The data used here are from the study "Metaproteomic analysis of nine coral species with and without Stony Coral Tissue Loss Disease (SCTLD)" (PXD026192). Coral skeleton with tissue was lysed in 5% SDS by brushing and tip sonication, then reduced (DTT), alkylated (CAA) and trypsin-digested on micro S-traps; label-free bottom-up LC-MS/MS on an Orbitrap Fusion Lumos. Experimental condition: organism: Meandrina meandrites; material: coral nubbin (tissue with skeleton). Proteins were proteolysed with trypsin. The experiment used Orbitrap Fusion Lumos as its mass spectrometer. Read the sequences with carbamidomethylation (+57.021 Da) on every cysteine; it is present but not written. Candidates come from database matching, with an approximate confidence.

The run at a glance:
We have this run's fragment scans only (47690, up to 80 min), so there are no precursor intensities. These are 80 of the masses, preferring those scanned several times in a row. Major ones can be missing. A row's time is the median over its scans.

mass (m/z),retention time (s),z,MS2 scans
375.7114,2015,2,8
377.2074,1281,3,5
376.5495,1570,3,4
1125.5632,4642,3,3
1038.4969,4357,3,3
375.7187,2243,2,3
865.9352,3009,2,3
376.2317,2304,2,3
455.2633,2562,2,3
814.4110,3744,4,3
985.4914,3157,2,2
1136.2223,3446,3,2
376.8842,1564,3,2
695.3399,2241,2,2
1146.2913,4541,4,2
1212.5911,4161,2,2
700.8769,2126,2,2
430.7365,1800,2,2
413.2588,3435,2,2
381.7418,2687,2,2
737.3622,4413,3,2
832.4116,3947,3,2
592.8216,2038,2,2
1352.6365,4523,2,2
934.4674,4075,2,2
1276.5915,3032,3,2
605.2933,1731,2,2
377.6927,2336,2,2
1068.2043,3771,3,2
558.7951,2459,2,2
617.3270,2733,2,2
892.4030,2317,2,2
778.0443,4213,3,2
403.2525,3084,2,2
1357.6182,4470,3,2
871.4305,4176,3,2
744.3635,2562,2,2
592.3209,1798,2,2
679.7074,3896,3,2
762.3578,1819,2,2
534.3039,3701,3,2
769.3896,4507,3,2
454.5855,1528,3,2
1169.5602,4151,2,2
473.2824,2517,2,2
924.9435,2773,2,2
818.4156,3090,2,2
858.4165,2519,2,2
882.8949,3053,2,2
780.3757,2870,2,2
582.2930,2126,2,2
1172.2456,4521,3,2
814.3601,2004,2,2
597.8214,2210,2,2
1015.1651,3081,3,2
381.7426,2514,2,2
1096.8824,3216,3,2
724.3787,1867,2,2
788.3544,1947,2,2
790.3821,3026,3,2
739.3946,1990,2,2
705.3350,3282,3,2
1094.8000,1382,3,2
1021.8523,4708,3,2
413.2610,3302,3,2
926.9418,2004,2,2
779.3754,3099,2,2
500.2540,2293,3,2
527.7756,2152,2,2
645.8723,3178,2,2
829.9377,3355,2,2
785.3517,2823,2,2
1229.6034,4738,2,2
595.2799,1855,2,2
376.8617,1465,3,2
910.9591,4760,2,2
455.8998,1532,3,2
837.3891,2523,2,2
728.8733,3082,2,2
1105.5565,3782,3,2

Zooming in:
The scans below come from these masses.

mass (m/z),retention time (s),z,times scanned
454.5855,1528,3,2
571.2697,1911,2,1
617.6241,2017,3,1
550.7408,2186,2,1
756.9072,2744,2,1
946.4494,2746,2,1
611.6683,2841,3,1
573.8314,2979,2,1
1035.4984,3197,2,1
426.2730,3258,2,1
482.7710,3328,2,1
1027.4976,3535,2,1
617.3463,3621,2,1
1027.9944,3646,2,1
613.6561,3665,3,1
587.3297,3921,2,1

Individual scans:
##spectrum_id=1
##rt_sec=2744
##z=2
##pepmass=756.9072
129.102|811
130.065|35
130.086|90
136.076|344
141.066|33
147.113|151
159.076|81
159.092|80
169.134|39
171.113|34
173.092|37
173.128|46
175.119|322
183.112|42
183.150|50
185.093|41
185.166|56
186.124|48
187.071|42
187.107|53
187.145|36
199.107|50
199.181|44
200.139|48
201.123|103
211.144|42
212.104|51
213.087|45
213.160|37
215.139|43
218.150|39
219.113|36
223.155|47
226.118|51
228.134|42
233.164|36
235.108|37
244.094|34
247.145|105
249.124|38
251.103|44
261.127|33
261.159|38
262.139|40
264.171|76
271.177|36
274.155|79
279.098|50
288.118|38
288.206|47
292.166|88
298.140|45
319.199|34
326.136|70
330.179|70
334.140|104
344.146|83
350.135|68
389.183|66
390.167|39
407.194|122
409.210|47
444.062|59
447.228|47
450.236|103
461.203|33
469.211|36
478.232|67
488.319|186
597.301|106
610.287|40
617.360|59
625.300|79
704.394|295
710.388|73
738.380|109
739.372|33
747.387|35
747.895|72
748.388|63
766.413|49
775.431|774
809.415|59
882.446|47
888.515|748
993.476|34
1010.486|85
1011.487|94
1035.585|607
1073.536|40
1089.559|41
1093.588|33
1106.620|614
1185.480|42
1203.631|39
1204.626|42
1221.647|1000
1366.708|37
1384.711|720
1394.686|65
Marked peaks: no assignments
Best candidate: none found

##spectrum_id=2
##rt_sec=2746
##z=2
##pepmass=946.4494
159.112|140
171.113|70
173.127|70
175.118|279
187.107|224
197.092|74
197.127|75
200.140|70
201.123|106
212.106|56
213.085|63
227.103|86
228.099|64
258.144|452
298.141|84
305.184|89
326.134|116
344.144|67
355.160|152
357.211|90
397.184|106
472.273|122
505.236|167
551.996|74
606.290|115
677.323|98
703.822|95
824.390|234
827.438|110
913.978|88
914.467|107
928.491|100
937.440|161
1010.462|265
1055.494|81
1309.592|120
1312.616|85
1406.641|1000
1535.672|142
Marked peaks:
y(1)+	175.12
y(5)+	505.24
y(6)+	606.29
y(7)+	677.32
y(8)+	824.39
y(9)+	1010.46
y(12)+	1309.59
y(13)+	1406.64
y(13)++	703.82
y(14)+	1535.67
b(2)+	187.11
b(3)+	258.14
b(4)+	357.21
a(2)+	159.11
precursor-H2O++	937.44
int VA	171.11
int EP	227.10
int PGNQ	397.18
Best candidate: SVAVEPGNQWFATGSADR 99%

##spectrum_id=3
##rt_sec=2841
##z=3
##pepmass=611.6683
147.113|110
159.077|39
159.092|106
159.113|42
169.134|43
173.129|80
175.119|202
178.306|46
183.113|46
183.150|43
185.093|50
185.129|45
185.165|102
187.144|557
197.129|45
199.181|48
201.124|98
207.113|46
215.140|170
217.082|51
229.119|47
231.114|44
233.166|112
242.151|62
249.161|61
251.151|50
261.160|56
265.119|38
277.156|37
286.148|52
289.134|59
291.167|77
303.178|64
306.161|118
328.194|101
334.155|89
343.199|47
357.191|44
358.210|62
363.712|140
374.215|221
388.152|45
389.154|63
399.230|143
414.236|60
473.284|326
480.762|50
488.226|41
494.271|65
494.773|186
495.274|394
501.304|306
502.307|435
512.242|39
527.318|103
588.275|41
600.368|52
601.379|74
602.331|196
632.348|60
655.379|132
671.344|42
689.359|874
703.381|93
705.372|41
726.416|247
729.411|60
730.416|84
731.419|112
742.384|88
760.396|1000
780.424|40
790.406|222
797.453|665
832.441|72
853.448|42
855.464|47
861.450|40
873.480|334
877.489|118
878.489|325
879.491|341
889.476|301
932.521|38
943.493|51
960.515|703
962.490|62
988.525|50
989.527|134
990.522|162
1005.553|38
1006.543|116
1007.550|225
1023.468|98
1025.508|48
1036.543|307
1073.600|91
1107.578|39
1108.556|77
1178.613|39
Marked peaks: no assignments
Best candidate: unidentified

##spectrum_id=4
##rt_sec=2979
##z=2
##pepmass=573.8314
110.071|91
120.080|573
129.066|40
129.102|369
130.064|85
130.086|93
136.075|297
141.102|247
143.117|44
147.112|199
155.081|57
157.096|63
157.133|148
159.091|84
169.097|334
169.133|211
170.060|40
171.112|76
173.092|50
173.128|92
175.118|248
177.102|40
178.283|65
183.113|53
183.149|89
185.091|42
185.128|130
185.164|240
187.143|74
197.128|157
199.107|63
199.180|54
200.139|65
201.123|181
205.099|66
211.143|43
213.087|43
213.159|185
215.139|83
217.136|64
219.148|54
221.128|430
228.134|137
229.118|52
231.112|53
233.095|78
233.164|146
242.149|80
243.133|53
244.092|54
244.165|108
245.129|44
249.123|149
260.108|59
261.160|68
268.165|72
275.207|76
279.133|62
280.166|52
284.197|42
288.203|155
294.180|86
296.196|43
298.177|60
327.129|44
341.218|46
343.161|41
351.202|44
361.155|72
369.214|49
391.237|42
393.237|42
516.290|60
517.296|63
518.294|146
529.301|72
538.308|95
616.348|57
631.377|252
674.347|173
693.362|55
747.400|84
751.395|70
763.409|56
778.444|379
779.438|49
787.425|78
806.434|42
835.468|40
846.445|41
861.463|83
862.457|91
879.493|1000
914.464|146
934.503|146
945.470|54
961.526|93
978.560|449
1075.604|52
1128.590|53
Marked peaks:
y(1)+	175.12
y(2)+	288.20
y(4)+	518.29
y(5)+	631.38
y(6)+	778.44
y(7)+	879.49
y(8)+	978.56
y(9)+	1075.60
y(9)++	538.31
b(2)+	169.10
b(3)+	268.17
b(4)+	369.21
y(7)-NH3+	862.46
y(8)-NH3+	961.53
y(9)-H2O++	529.30
b(4)-H2O+	351.20
a(2)+	141.10
a(4)+	341.22
int PVT-H2O	280.17
int PVT	298.18
Imm-F	120.08
Best candidate: APVTFLTELR 99%

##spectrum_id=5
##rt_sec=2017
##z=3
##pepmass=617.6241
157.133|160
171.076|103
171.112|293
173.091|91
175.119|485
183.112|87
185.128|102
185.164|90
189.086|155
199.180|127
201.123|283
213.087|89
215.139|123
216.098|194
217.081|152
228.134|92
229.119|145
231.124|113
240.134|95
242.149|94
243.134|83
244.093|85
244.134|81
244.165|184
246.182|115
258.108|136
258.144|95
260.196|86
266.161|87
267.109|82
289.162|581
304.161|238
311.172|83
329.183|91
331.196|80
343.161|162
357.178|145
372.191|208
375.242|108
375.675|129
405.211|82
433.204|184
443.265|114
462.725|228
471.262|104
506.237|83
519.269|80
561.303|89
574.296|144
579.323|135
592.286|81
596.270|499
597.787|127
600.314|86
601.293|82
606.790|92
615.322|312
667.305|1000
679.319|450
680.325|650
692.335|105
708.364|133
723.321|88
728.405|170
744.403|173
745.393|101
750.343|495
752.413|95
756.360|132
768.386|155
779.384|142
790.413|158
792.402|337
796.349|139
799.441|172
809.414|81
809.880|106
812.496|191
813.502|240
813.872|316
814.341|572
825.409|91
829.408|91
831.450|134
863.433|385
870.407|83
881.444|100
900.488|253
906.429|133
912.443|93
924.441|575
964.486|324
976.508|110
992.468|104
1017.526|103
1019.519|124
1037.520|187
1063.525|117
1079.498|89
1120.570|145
Marked peaks:
y(1)+	175.12
y(2)+	304.16
y(3)+	433.20
y(4)+	596.27
y(5)+	667.31
y(6)+	814.34
b(2)+	266.16
b(5)+	579.32
b(6)+	708.36
b(7)+	809.41
b(7)++	405.21
b(8)+	924.44
b(8)++	462.73
b(9)+	1037.52
b(9)++	519.27
y(6)-CH4SO+	750.34
y(9)-CH4SO+	1079.50
b(8)-H2O+	906.43
b(9)-H2O+	1019.52
b(10)-CH4SO+	1120.57
Best candidate: KHEAIETDIM(+15.99)AYEER 99%

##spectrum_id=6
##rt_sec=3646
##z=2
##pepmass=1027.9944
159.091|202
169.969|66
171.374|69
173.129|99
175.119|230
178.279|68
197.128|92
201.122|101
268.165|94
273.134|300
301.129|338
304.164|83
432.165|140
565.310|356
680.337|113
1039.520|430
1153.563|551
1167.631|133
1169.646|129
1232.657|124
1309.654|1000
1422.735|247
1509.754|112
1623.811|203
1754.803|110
Marked peaks:
y(1)+	175.12
y(4)+	565.31
y(5)+	680.34
y(8)+	1039.52
y(9)+	1153.56
y(11)+	1309.65
y(12)+	1422.74
y(14)+	1623.81
b(2)+	301.13
b(3)+	432.17
a(2)+	273.13
int SI-CO	173.13
int SI	201.12
Imm-W	159.09
Best candidate: NWMNSIGVNPYVN(+0.98)NLYR 95%

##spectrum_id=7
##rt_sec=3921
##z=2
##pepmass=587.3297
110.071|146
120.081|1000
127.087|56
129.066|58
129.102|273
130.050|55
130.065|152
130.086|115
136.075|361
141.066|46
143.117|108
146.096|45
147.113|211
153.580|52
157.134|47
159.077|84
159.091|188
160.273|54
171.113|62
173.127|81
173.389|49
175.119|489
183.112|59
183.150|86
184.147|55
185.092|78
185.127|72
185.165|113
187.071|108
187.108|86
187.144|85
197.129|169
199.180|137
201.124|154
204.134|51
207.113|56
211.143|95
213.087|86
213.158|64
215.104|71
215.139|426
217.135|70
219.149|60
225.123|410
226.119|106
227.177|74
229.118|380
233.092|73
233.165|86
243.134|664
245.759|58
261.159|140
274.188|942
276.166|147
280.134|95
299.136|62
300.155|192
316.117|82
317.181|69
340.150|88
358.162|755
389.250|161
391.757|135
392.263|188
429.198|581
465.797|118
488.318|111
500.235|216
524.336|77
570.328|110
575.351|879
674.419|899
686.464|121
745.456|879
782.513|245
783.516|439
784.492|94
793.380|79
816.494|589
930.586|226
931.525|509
Marked peaks:
y(1)+	175.12
y(2)+	276.17
y(3)+	389.25
y(4)+	488.32
y(5)+	575.35
y(6)+	674.42
y(7)+	745.46
y(8)+	816.49
y(9)+	931.53
b(1)+	130.05
b(2)+	243.13
b(3)+	358.16
b(4)+	429.20
b(5)+	500.24
b(2)-H2O+	225.12
b(3)-H2O+	340.15
a(2)+	215.14
int AV-CO	143.12
int DA-CO	159.08
int AV	171.11
int VL-CO	185.17
int DA	187.07
int VS	187.11
int LD-CO	201.12
int VL	213.16
int LD	229.12
int LDA	300.16
Best candidate: (+42.01)-SLDAAVSVLTR 99%

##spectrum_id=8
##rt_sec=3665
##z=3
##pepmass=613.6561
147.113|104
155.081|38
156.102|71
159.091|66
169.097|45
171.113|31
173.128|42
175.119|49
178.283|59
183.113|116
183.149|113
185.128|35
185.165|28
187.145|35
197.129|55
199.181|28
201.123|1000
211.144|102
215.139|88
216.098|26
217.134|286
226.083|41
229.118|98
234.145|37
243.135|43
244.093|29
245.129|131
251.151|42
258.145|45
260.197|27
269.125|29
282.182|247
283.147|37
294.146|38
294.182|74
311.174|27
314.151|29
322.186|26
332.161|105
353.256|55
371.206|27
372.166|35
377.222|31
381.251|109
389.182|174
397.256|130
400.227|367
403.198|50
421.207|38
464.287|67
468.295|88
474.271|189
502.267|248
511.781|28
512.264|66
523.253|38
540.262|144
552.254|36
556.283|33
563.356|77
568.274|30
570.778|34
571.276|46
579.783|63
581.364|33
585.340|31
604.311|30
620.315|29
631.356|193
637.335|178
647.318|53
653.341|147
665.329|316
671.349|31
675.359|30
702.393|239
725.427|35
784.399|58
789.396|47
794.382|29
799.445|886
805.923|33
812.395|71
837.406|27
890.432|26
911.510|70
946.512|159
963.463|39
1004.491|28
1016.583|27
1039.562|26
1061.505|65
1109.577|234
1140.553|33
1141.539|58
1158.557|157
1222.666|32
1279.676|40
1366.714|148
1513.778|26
Marked peaks:
y(1)+	147.11
y(2)+	260.20
y(3)+	397.26
y(4)+	468.30
y(5)+	631.36
y(6)+	702.39
y(7)+	799.45
y(7)++	400.23
y(8)+	946.51
y(9)+	1109.58
y(10)+	1222.67
y(11)+	1279.68
y(12)+	1366.71
y(13)+	1513.78
y(14)++	805.92
b(2)+	229.12
a(2)+	201.12
int PA	169.10
int GI	171.11
int IP-CO	183.15
int IP	211.14
int PF-CO	217.13
int PF	245.13
int HL	251.15
int SGI	258.15
int PFS-H2O	314.15
int AHL	322.19
int PFS	332.16
int YAH	372.17
int PFSG	389.18
int PAYA	403.20
int SGIY	421.21
int PFSGI	502.27
int PAYAHL	653.34
int PFSGIY	665.33
Best candidate: DIPFSGIYFPAYAHLK 99%

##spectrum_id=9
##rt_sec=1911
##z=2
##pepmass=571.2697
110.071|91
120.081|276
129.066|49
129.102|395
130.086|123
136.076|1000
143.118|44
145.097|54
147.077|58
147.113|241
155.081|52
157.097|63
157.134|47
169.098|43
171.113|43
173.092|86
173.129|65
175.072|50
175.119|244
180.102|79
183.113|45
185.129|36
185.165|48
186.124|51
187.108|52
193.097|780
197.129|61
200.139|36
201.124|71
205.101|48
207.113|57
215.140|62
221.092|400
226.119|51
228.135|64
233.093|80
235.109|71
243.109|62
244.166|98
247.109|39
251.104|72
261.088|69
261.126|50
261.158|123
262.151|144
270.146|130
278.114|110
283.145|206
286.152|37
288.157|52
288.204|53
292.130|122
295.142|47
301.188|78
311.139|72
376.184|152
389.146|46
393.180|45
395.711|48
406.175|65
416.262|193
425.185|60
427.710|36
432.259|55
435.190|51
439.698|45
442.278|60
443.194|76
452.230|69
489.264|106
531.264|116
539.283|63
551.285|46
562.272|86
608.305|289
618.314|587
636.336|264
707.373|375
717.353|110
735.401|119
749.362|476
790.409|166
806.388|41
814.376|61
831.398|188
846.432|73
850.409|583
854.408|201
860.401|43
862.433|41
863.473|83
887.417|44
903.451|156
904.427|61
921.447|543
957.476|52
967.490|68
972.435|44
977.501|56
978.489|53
Marked peaks:
y(1)+	175.12
y(3)+	416.26
y(6)+	749.36
y(7)+	850.41
y(8)+	921.45
b(2)+	221.09
b(3)+	292.13
b(4)+	393.18
y(2)-NH3+	286.15
y(8)-NH3+	904.43
a(2)+	193.10
int AT-CO	145.10
int AT-H2O	155.08
int AT	173.09
int YA-CO	207.11
int YA	235.11
Imm-Y	136.08
Best candidate: GYATMSDIQR 99%

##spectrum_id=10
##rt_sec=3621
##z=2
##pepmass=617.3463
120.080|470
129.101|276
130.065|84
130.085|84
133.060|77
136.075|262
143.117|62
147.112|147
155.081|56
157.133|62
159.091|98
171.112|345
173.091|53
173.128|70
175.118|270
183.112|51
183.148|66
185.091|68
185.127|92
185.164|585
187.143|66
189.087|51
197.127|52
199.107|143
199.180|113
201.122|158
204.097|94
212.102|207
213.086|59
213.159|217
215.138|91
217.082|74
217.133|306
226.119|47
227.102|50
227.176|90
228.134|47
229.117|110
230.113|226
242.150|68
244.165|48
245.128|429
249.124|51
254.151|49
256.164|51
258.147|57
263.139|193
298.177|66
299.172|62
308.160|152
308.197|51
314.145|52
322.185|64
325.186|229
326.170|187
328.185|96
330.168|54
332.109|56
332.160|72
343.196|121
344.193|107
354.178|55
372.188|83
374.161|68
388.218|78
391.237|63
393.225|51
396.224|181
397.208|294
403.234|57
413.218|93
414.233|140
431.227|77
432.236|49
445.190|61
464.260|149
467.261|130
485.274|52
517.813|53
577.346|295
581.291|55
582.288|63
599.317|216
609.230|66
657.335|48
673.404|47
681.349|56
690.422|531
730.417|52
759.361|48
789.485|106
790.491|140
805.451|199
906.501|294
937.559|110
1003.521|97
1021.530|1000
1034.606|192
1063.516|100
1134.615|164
Marked peaks: no assignments
Best candidate: unidentified

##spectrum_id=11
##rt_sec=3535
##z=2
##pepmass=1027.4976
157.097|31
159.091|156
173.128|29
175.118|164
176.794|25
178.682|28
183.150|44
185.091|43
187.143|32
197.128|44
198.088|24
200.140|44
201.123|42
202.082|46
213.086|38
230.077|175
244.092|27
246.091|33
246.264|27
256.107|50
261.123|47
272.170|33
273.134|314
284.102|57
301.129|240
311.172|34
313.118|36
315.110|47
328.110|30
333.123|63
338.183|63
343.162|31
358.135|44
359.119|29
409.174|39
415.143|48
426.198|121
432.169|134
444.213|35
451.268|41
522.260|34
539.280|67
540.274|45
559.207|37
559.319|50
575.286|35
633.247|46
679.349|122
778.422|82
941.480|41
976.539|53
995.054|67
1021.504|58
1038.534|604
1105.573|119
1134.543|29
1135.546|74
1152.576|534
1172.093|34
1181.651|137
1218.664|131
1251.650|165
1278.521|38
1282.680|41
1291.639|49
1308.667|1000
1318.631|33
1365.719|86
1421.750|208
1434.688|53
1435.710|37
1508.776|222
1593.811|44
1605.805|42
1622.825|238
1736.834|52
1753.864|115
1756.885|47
Against scan 6, this peptide measures about 0.99 Da lighter. The peaks in common include scan 6's b(2)+, b(3)+ and y(1)+. Moved by the same mass: scan 6's y(5)+ to 679.35, y(8)+ to 1038.53, y(9)+ to 1152.58, y(11)+ to 1308.67, y(12)+ to 1421.75.
Marked peaks:
y(1)+	175.12
y(2)+	338.18
y(3)+	451.27
y(5)+	679.35
y(6)+	778.42
y(7)+	941.48
y(8)+	1038.53
y(9)+	1152.58
y(10)+	1251.65
y(11)+	1308.67
y(12)+	1421.75
y(13)+	1508.78
y(14)+	1622.83
y(15)+	1753.86
b(2)+	301.13
b(3)+	432.17
b(5)+	633.25
y(8)-NH3+	1021.50
y(9)-NH3+	1135.55
y(11)-NH3+	1291.64
y(14)-NH3+	1605.81
y(15)-NH3+	1736.83
b(2)-NH3+	284.10
b(3)-NH3+	415.14
a(2)+	273.13
int GV	157.10
int SI-CO	173.13
int SI	201.12
int NS	202.08
int MN	246.09
int PY	261.12
int VNP	311.17
int MNS-H2O	315.11
int MNS	333.12
Imm-W	159.09
Best candidate: NWMNSIGVNPYVNNLYR 99%

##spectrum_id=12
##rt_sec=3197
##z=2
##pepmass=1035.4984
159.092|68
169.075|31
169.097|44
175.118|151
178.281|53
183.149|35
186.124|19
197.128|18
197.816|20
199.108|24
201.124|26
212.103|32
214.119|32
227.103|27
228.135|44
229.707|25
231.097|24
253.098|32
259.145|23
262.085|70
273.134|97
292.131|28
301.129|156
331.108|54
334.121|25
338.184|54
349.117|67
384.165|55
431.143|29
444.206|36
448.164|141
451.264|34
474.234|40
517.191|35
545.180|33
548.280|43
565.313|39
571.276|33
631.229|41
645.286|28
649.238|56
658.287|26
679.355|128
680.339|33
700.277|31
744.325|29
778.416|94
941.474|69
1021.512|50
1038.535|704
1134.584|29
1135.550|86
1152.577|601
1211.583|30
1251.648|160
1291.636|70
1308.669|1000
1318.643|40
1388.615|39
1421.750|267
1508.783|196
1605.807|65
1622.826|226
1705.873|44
Relative to scan 11, this peptide measures about 16.00 Da heavier. Shared peaks include scan 11's y(7)+, y(8)+, y(9)+, y(10)+, y(11)+, y(12)+, y(13)+ and y(14)+. Moved by the same mass: scan 11's b(3)+ to 448.16, b(5)+ to 649.24.
Marked peaks:
y(1)+	175.12
y(2)+	338.18
y(3)+	451.26
y(4)+	565.31
y(5)+	679.36
y(6)+	778.42
y(7)+	941.47
y(8)+	1038.54
y(9)+	1152.58
y(10)+	1251.65
y(11)+	1308.67
y(12)+	1421.75
y(13)+	1508.78
y(14)+	1622.83
b(2)+	301.13
b(3)+	448.16
b(5)+	649.24
y(4)-NH3+	548.28
y(8)-NH3+	1021.51
y(9)-NH3+	1135.55
y(11)-NH3+	1291.64
y(14)-NH3+	1605.81
y(15)-CH4SO+	1705.87
b(3)-CH4SO+	384.17
b(4)-NH3+	545.18
b(5)-H2O+	631.23
a(2)+	273.13
int VN-CO	186.12
int SI	201.12
int NP	212.10
int VN	214.12
int NL	228.14
int M(+15.99)N	262.09
int M(+15.99)NS-H2O	331.11
int WM(+15.99)	334.12
int M(+15.99)NS	349.12
int VNPY	474.23
Imm-W	159.09
Best candidate: NWM(+15.99)NSIGVNPYVNNLYR 99%

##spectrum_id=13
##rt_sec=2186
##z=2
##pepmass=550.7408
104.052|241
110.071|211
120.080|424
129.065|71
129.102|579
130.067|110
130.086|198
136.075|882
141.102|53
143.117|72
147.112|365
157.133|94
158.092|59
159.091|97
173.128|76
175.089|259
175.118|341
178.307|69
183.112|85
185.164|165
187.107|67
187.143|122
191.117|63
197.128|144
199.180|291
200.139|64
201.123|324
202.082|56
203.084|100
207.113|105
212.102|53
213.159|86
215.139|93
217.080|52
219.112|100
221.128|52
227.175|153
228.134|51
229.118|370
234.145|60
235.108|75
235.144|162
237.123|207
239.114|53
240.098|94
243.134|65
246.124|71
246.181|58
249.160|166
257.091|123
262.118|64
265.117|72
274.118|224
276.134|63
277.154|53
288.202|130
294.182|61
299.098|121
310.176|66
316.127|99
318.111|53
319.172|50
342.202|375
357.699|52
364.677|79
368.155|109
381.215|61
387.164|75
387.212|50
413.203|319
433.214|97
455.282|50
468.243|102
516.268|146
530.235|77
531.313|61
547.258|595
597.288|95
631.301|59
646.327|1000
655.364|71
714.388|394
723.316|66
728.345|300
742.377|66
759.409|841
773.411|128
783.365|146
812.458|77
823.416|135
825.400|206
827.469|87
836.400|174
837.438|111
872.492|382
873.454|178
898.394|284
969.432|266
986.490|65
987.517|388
Marked peaks:
y(1)+	147.11
y(2)+	310.18
y(3)+	381.22
y(4)+	468.24
y(5)+	597.29
y(6)+	783.37
y(7)+	898.39
y(8)+	969.43
b(2)+	203.08
b(3)+	318.11
y(1)-H2O+	129.10
y(1)-NH3+	130.09
a(2)+	175.09
Imm-M	104.05
Imm-Y	136.08
Imm-W	159.09
Best candidate: MADWESAYK 99%

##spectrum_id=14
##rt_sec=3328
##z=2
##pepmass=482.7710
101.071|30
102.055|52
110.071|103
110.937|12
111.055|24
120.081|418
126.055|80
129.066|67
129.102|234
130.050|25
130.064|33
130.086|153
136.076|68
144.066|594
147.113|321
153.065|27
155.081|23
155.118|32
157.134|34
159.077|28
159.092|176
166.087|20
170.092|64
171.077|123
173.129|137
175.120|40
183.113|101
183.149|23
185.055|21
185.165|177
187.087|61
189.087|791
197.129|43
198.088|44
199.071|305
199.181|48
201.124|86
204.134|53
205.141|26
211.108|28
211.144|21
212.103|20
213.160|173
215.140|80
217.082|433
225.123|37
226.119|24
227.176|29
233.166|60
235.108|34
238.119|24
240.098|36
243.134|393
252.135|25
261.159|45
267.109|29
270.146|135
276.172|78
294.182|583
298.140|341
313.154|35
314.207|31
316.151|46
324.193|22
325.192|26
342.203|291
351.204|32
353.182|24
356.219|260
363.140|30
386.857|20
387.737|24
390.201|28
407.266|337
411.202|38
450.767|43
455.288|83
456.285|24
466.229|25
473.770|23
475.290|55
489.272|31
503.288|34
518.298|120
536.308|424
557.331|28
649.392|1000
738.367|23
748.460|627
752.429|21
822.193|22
Marked peaks:
y(1)+	147.11
y(2)+	294.18
y(3)+	407.27
y(4)+	536.31
y(5)+	649.39
y(6)+	748.46
b(2)+	217.08
b(3)+	316.15
y(1)-H2O+	129.10
y(1)-NH3+	130.09
y(2)-H2O+	276.17
y(4)-H2O+	518.30
b(2)-H2O+	199.07
b(3)-H2O+	298.14
a(2)+	189.09
precursor-H2O++	473.77
int TV-CO	173.13
int TV-H2O	183.11
int VI-CO	185.17
int TV	201.12
int VI	213.16
int IE-CO	215.14
int IE-H2O	225.12
int IF-CO	233.17
int IE	243.13
int IF	261.16
int TVI	314.21
int VIE-H2O	324.19
int VIE	342.20
int IEI	356.22
int EIF	390.20
int VIEI	455.29
int IEIF	503.29
Imm-E	102.06
Imm-F	120.08
Best candidate: DTVIEIFK 95%

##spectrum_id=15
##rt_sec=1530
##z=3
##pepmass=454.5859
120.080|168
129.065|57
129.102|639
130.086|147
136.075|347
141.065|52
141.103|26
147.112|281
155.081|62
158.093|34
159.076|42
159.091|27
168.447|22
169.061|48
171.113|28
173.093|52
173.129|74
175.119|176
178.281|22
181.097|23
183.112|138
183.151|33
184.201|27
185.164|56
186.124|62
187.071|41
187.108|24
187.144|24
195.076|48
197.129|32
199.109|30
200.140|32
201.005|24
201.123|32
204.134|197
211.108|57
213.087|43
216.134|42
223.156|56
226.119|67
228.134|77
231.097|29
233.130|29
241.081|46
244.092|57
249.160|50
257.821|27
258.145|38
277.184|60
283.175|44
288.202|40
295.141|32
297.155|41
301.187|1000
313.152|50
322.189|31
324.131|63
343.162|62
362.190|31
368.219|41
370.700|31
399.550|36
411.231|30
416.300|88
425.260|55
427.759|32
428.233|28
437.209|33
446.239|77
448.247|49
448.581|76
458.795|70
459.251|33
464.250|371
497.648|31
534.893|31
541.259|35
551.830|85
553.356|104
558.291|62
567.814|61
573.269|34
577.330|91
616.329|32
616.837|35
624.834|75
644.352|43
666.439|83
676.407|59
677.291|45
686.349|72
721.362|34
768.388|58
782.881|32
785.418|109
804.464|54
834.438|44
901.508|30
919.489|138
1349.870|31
Marked peaks:
y(1)+	147.11
y(2)+	204.13
y(3)+	301.19
y(4)+	464.25
y(5)+	577.33
y(6)+	676.41
y(7)+	804.46
y(8)+	919.49
y(10)++	567.81
y(11)++	624.83
b(2)+	228.13
b(5)+	558.29
b(6)+	686.35
b(7)+	785.42
y(1)-H2O+	129.10
y(1)-NH3+	130.09
y(2)-H2O+	186.12
y(2)-NH3+	187.11
y(3)-H2O+	283.18
y(4)-H2O+	446.24
y(11)-NH3++	616.33
b(2)-NH3+	211.11
b(3)-H2O+	297.16
b(5)-NH3+	541.26
b(7)-NH3+	768.39
a(2)+	200.14
precursor-H2O+++	448.58
int PG	155.08
int SK	216.13
int DQ	244.09
int DQV	343.16
Imm-Y	136.08
y(11)-NH3++ M+1	616.84
Best candidate: LNSKDQVIYPGK 99%

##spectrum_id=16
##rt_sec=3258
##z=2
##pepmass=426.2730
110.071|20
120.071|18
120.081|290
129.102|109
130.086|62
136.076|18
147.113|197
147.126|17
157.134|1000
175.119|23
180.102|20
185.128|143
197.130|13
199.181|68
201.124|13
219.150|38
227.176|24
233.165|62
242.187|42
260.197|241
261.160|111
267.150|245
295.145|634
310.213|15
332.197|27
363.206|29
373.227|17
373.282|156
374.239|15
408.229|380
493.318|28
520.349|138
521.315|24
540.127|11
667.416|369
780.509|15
Marked peaks:
y(1)+	147.11
y(2)+	260.20
y(3)+	373.28
y(4)+	520.35
y(5)+	667.42
y(6)+	780.51
b(2)+	185.13
b(3)+	332.20
y(1)-H2O+	129.10
y(1)-NH3+	130.09
y(2)-H2O+	242.19
a(2)+	157.13
int LL-CO	199.18
int LL	227.18
int IF-CO	233.17
int IF	261.16
int FF-CO	267.15
int FF	295.15
int IFF	408.23
int IFFL	521.32
Imm-F	120.08
Best candidate: AIFFLLK 30%; ALFFLLK 30%; ALFFILK 30%

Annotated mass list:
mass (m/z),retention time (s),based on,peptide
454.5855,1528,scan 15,LNSKDQVIYPGK
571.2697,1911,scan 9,GYATMSDIQR
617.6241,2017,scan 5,KHEAIETDIM(+15.99)AYEER
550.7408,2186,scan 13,MADWESAYK
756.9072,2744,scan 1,unknown
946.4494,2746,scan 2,SVAVEPGNQWFATGSADR
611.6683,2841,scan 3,unknown
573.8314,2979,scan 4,APVTFLTELR
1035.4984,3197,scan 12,NWM(+15.99)NSIGVNPYVNNLYR
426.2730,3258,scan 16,AIFFLLK (I or L uncertain)
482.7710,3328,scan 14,DTVIEIFK
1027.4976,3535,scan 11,NWMNSIGVNPYVNNLYR
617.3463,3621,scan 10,unknown
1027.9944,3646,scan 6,NWMNSIGVNPYVN(+0.98)NLYR
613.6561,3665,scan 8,DIPFSGIYFPAYAHLK
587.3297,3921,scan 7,(+42.01)-SLDAAVSVLTR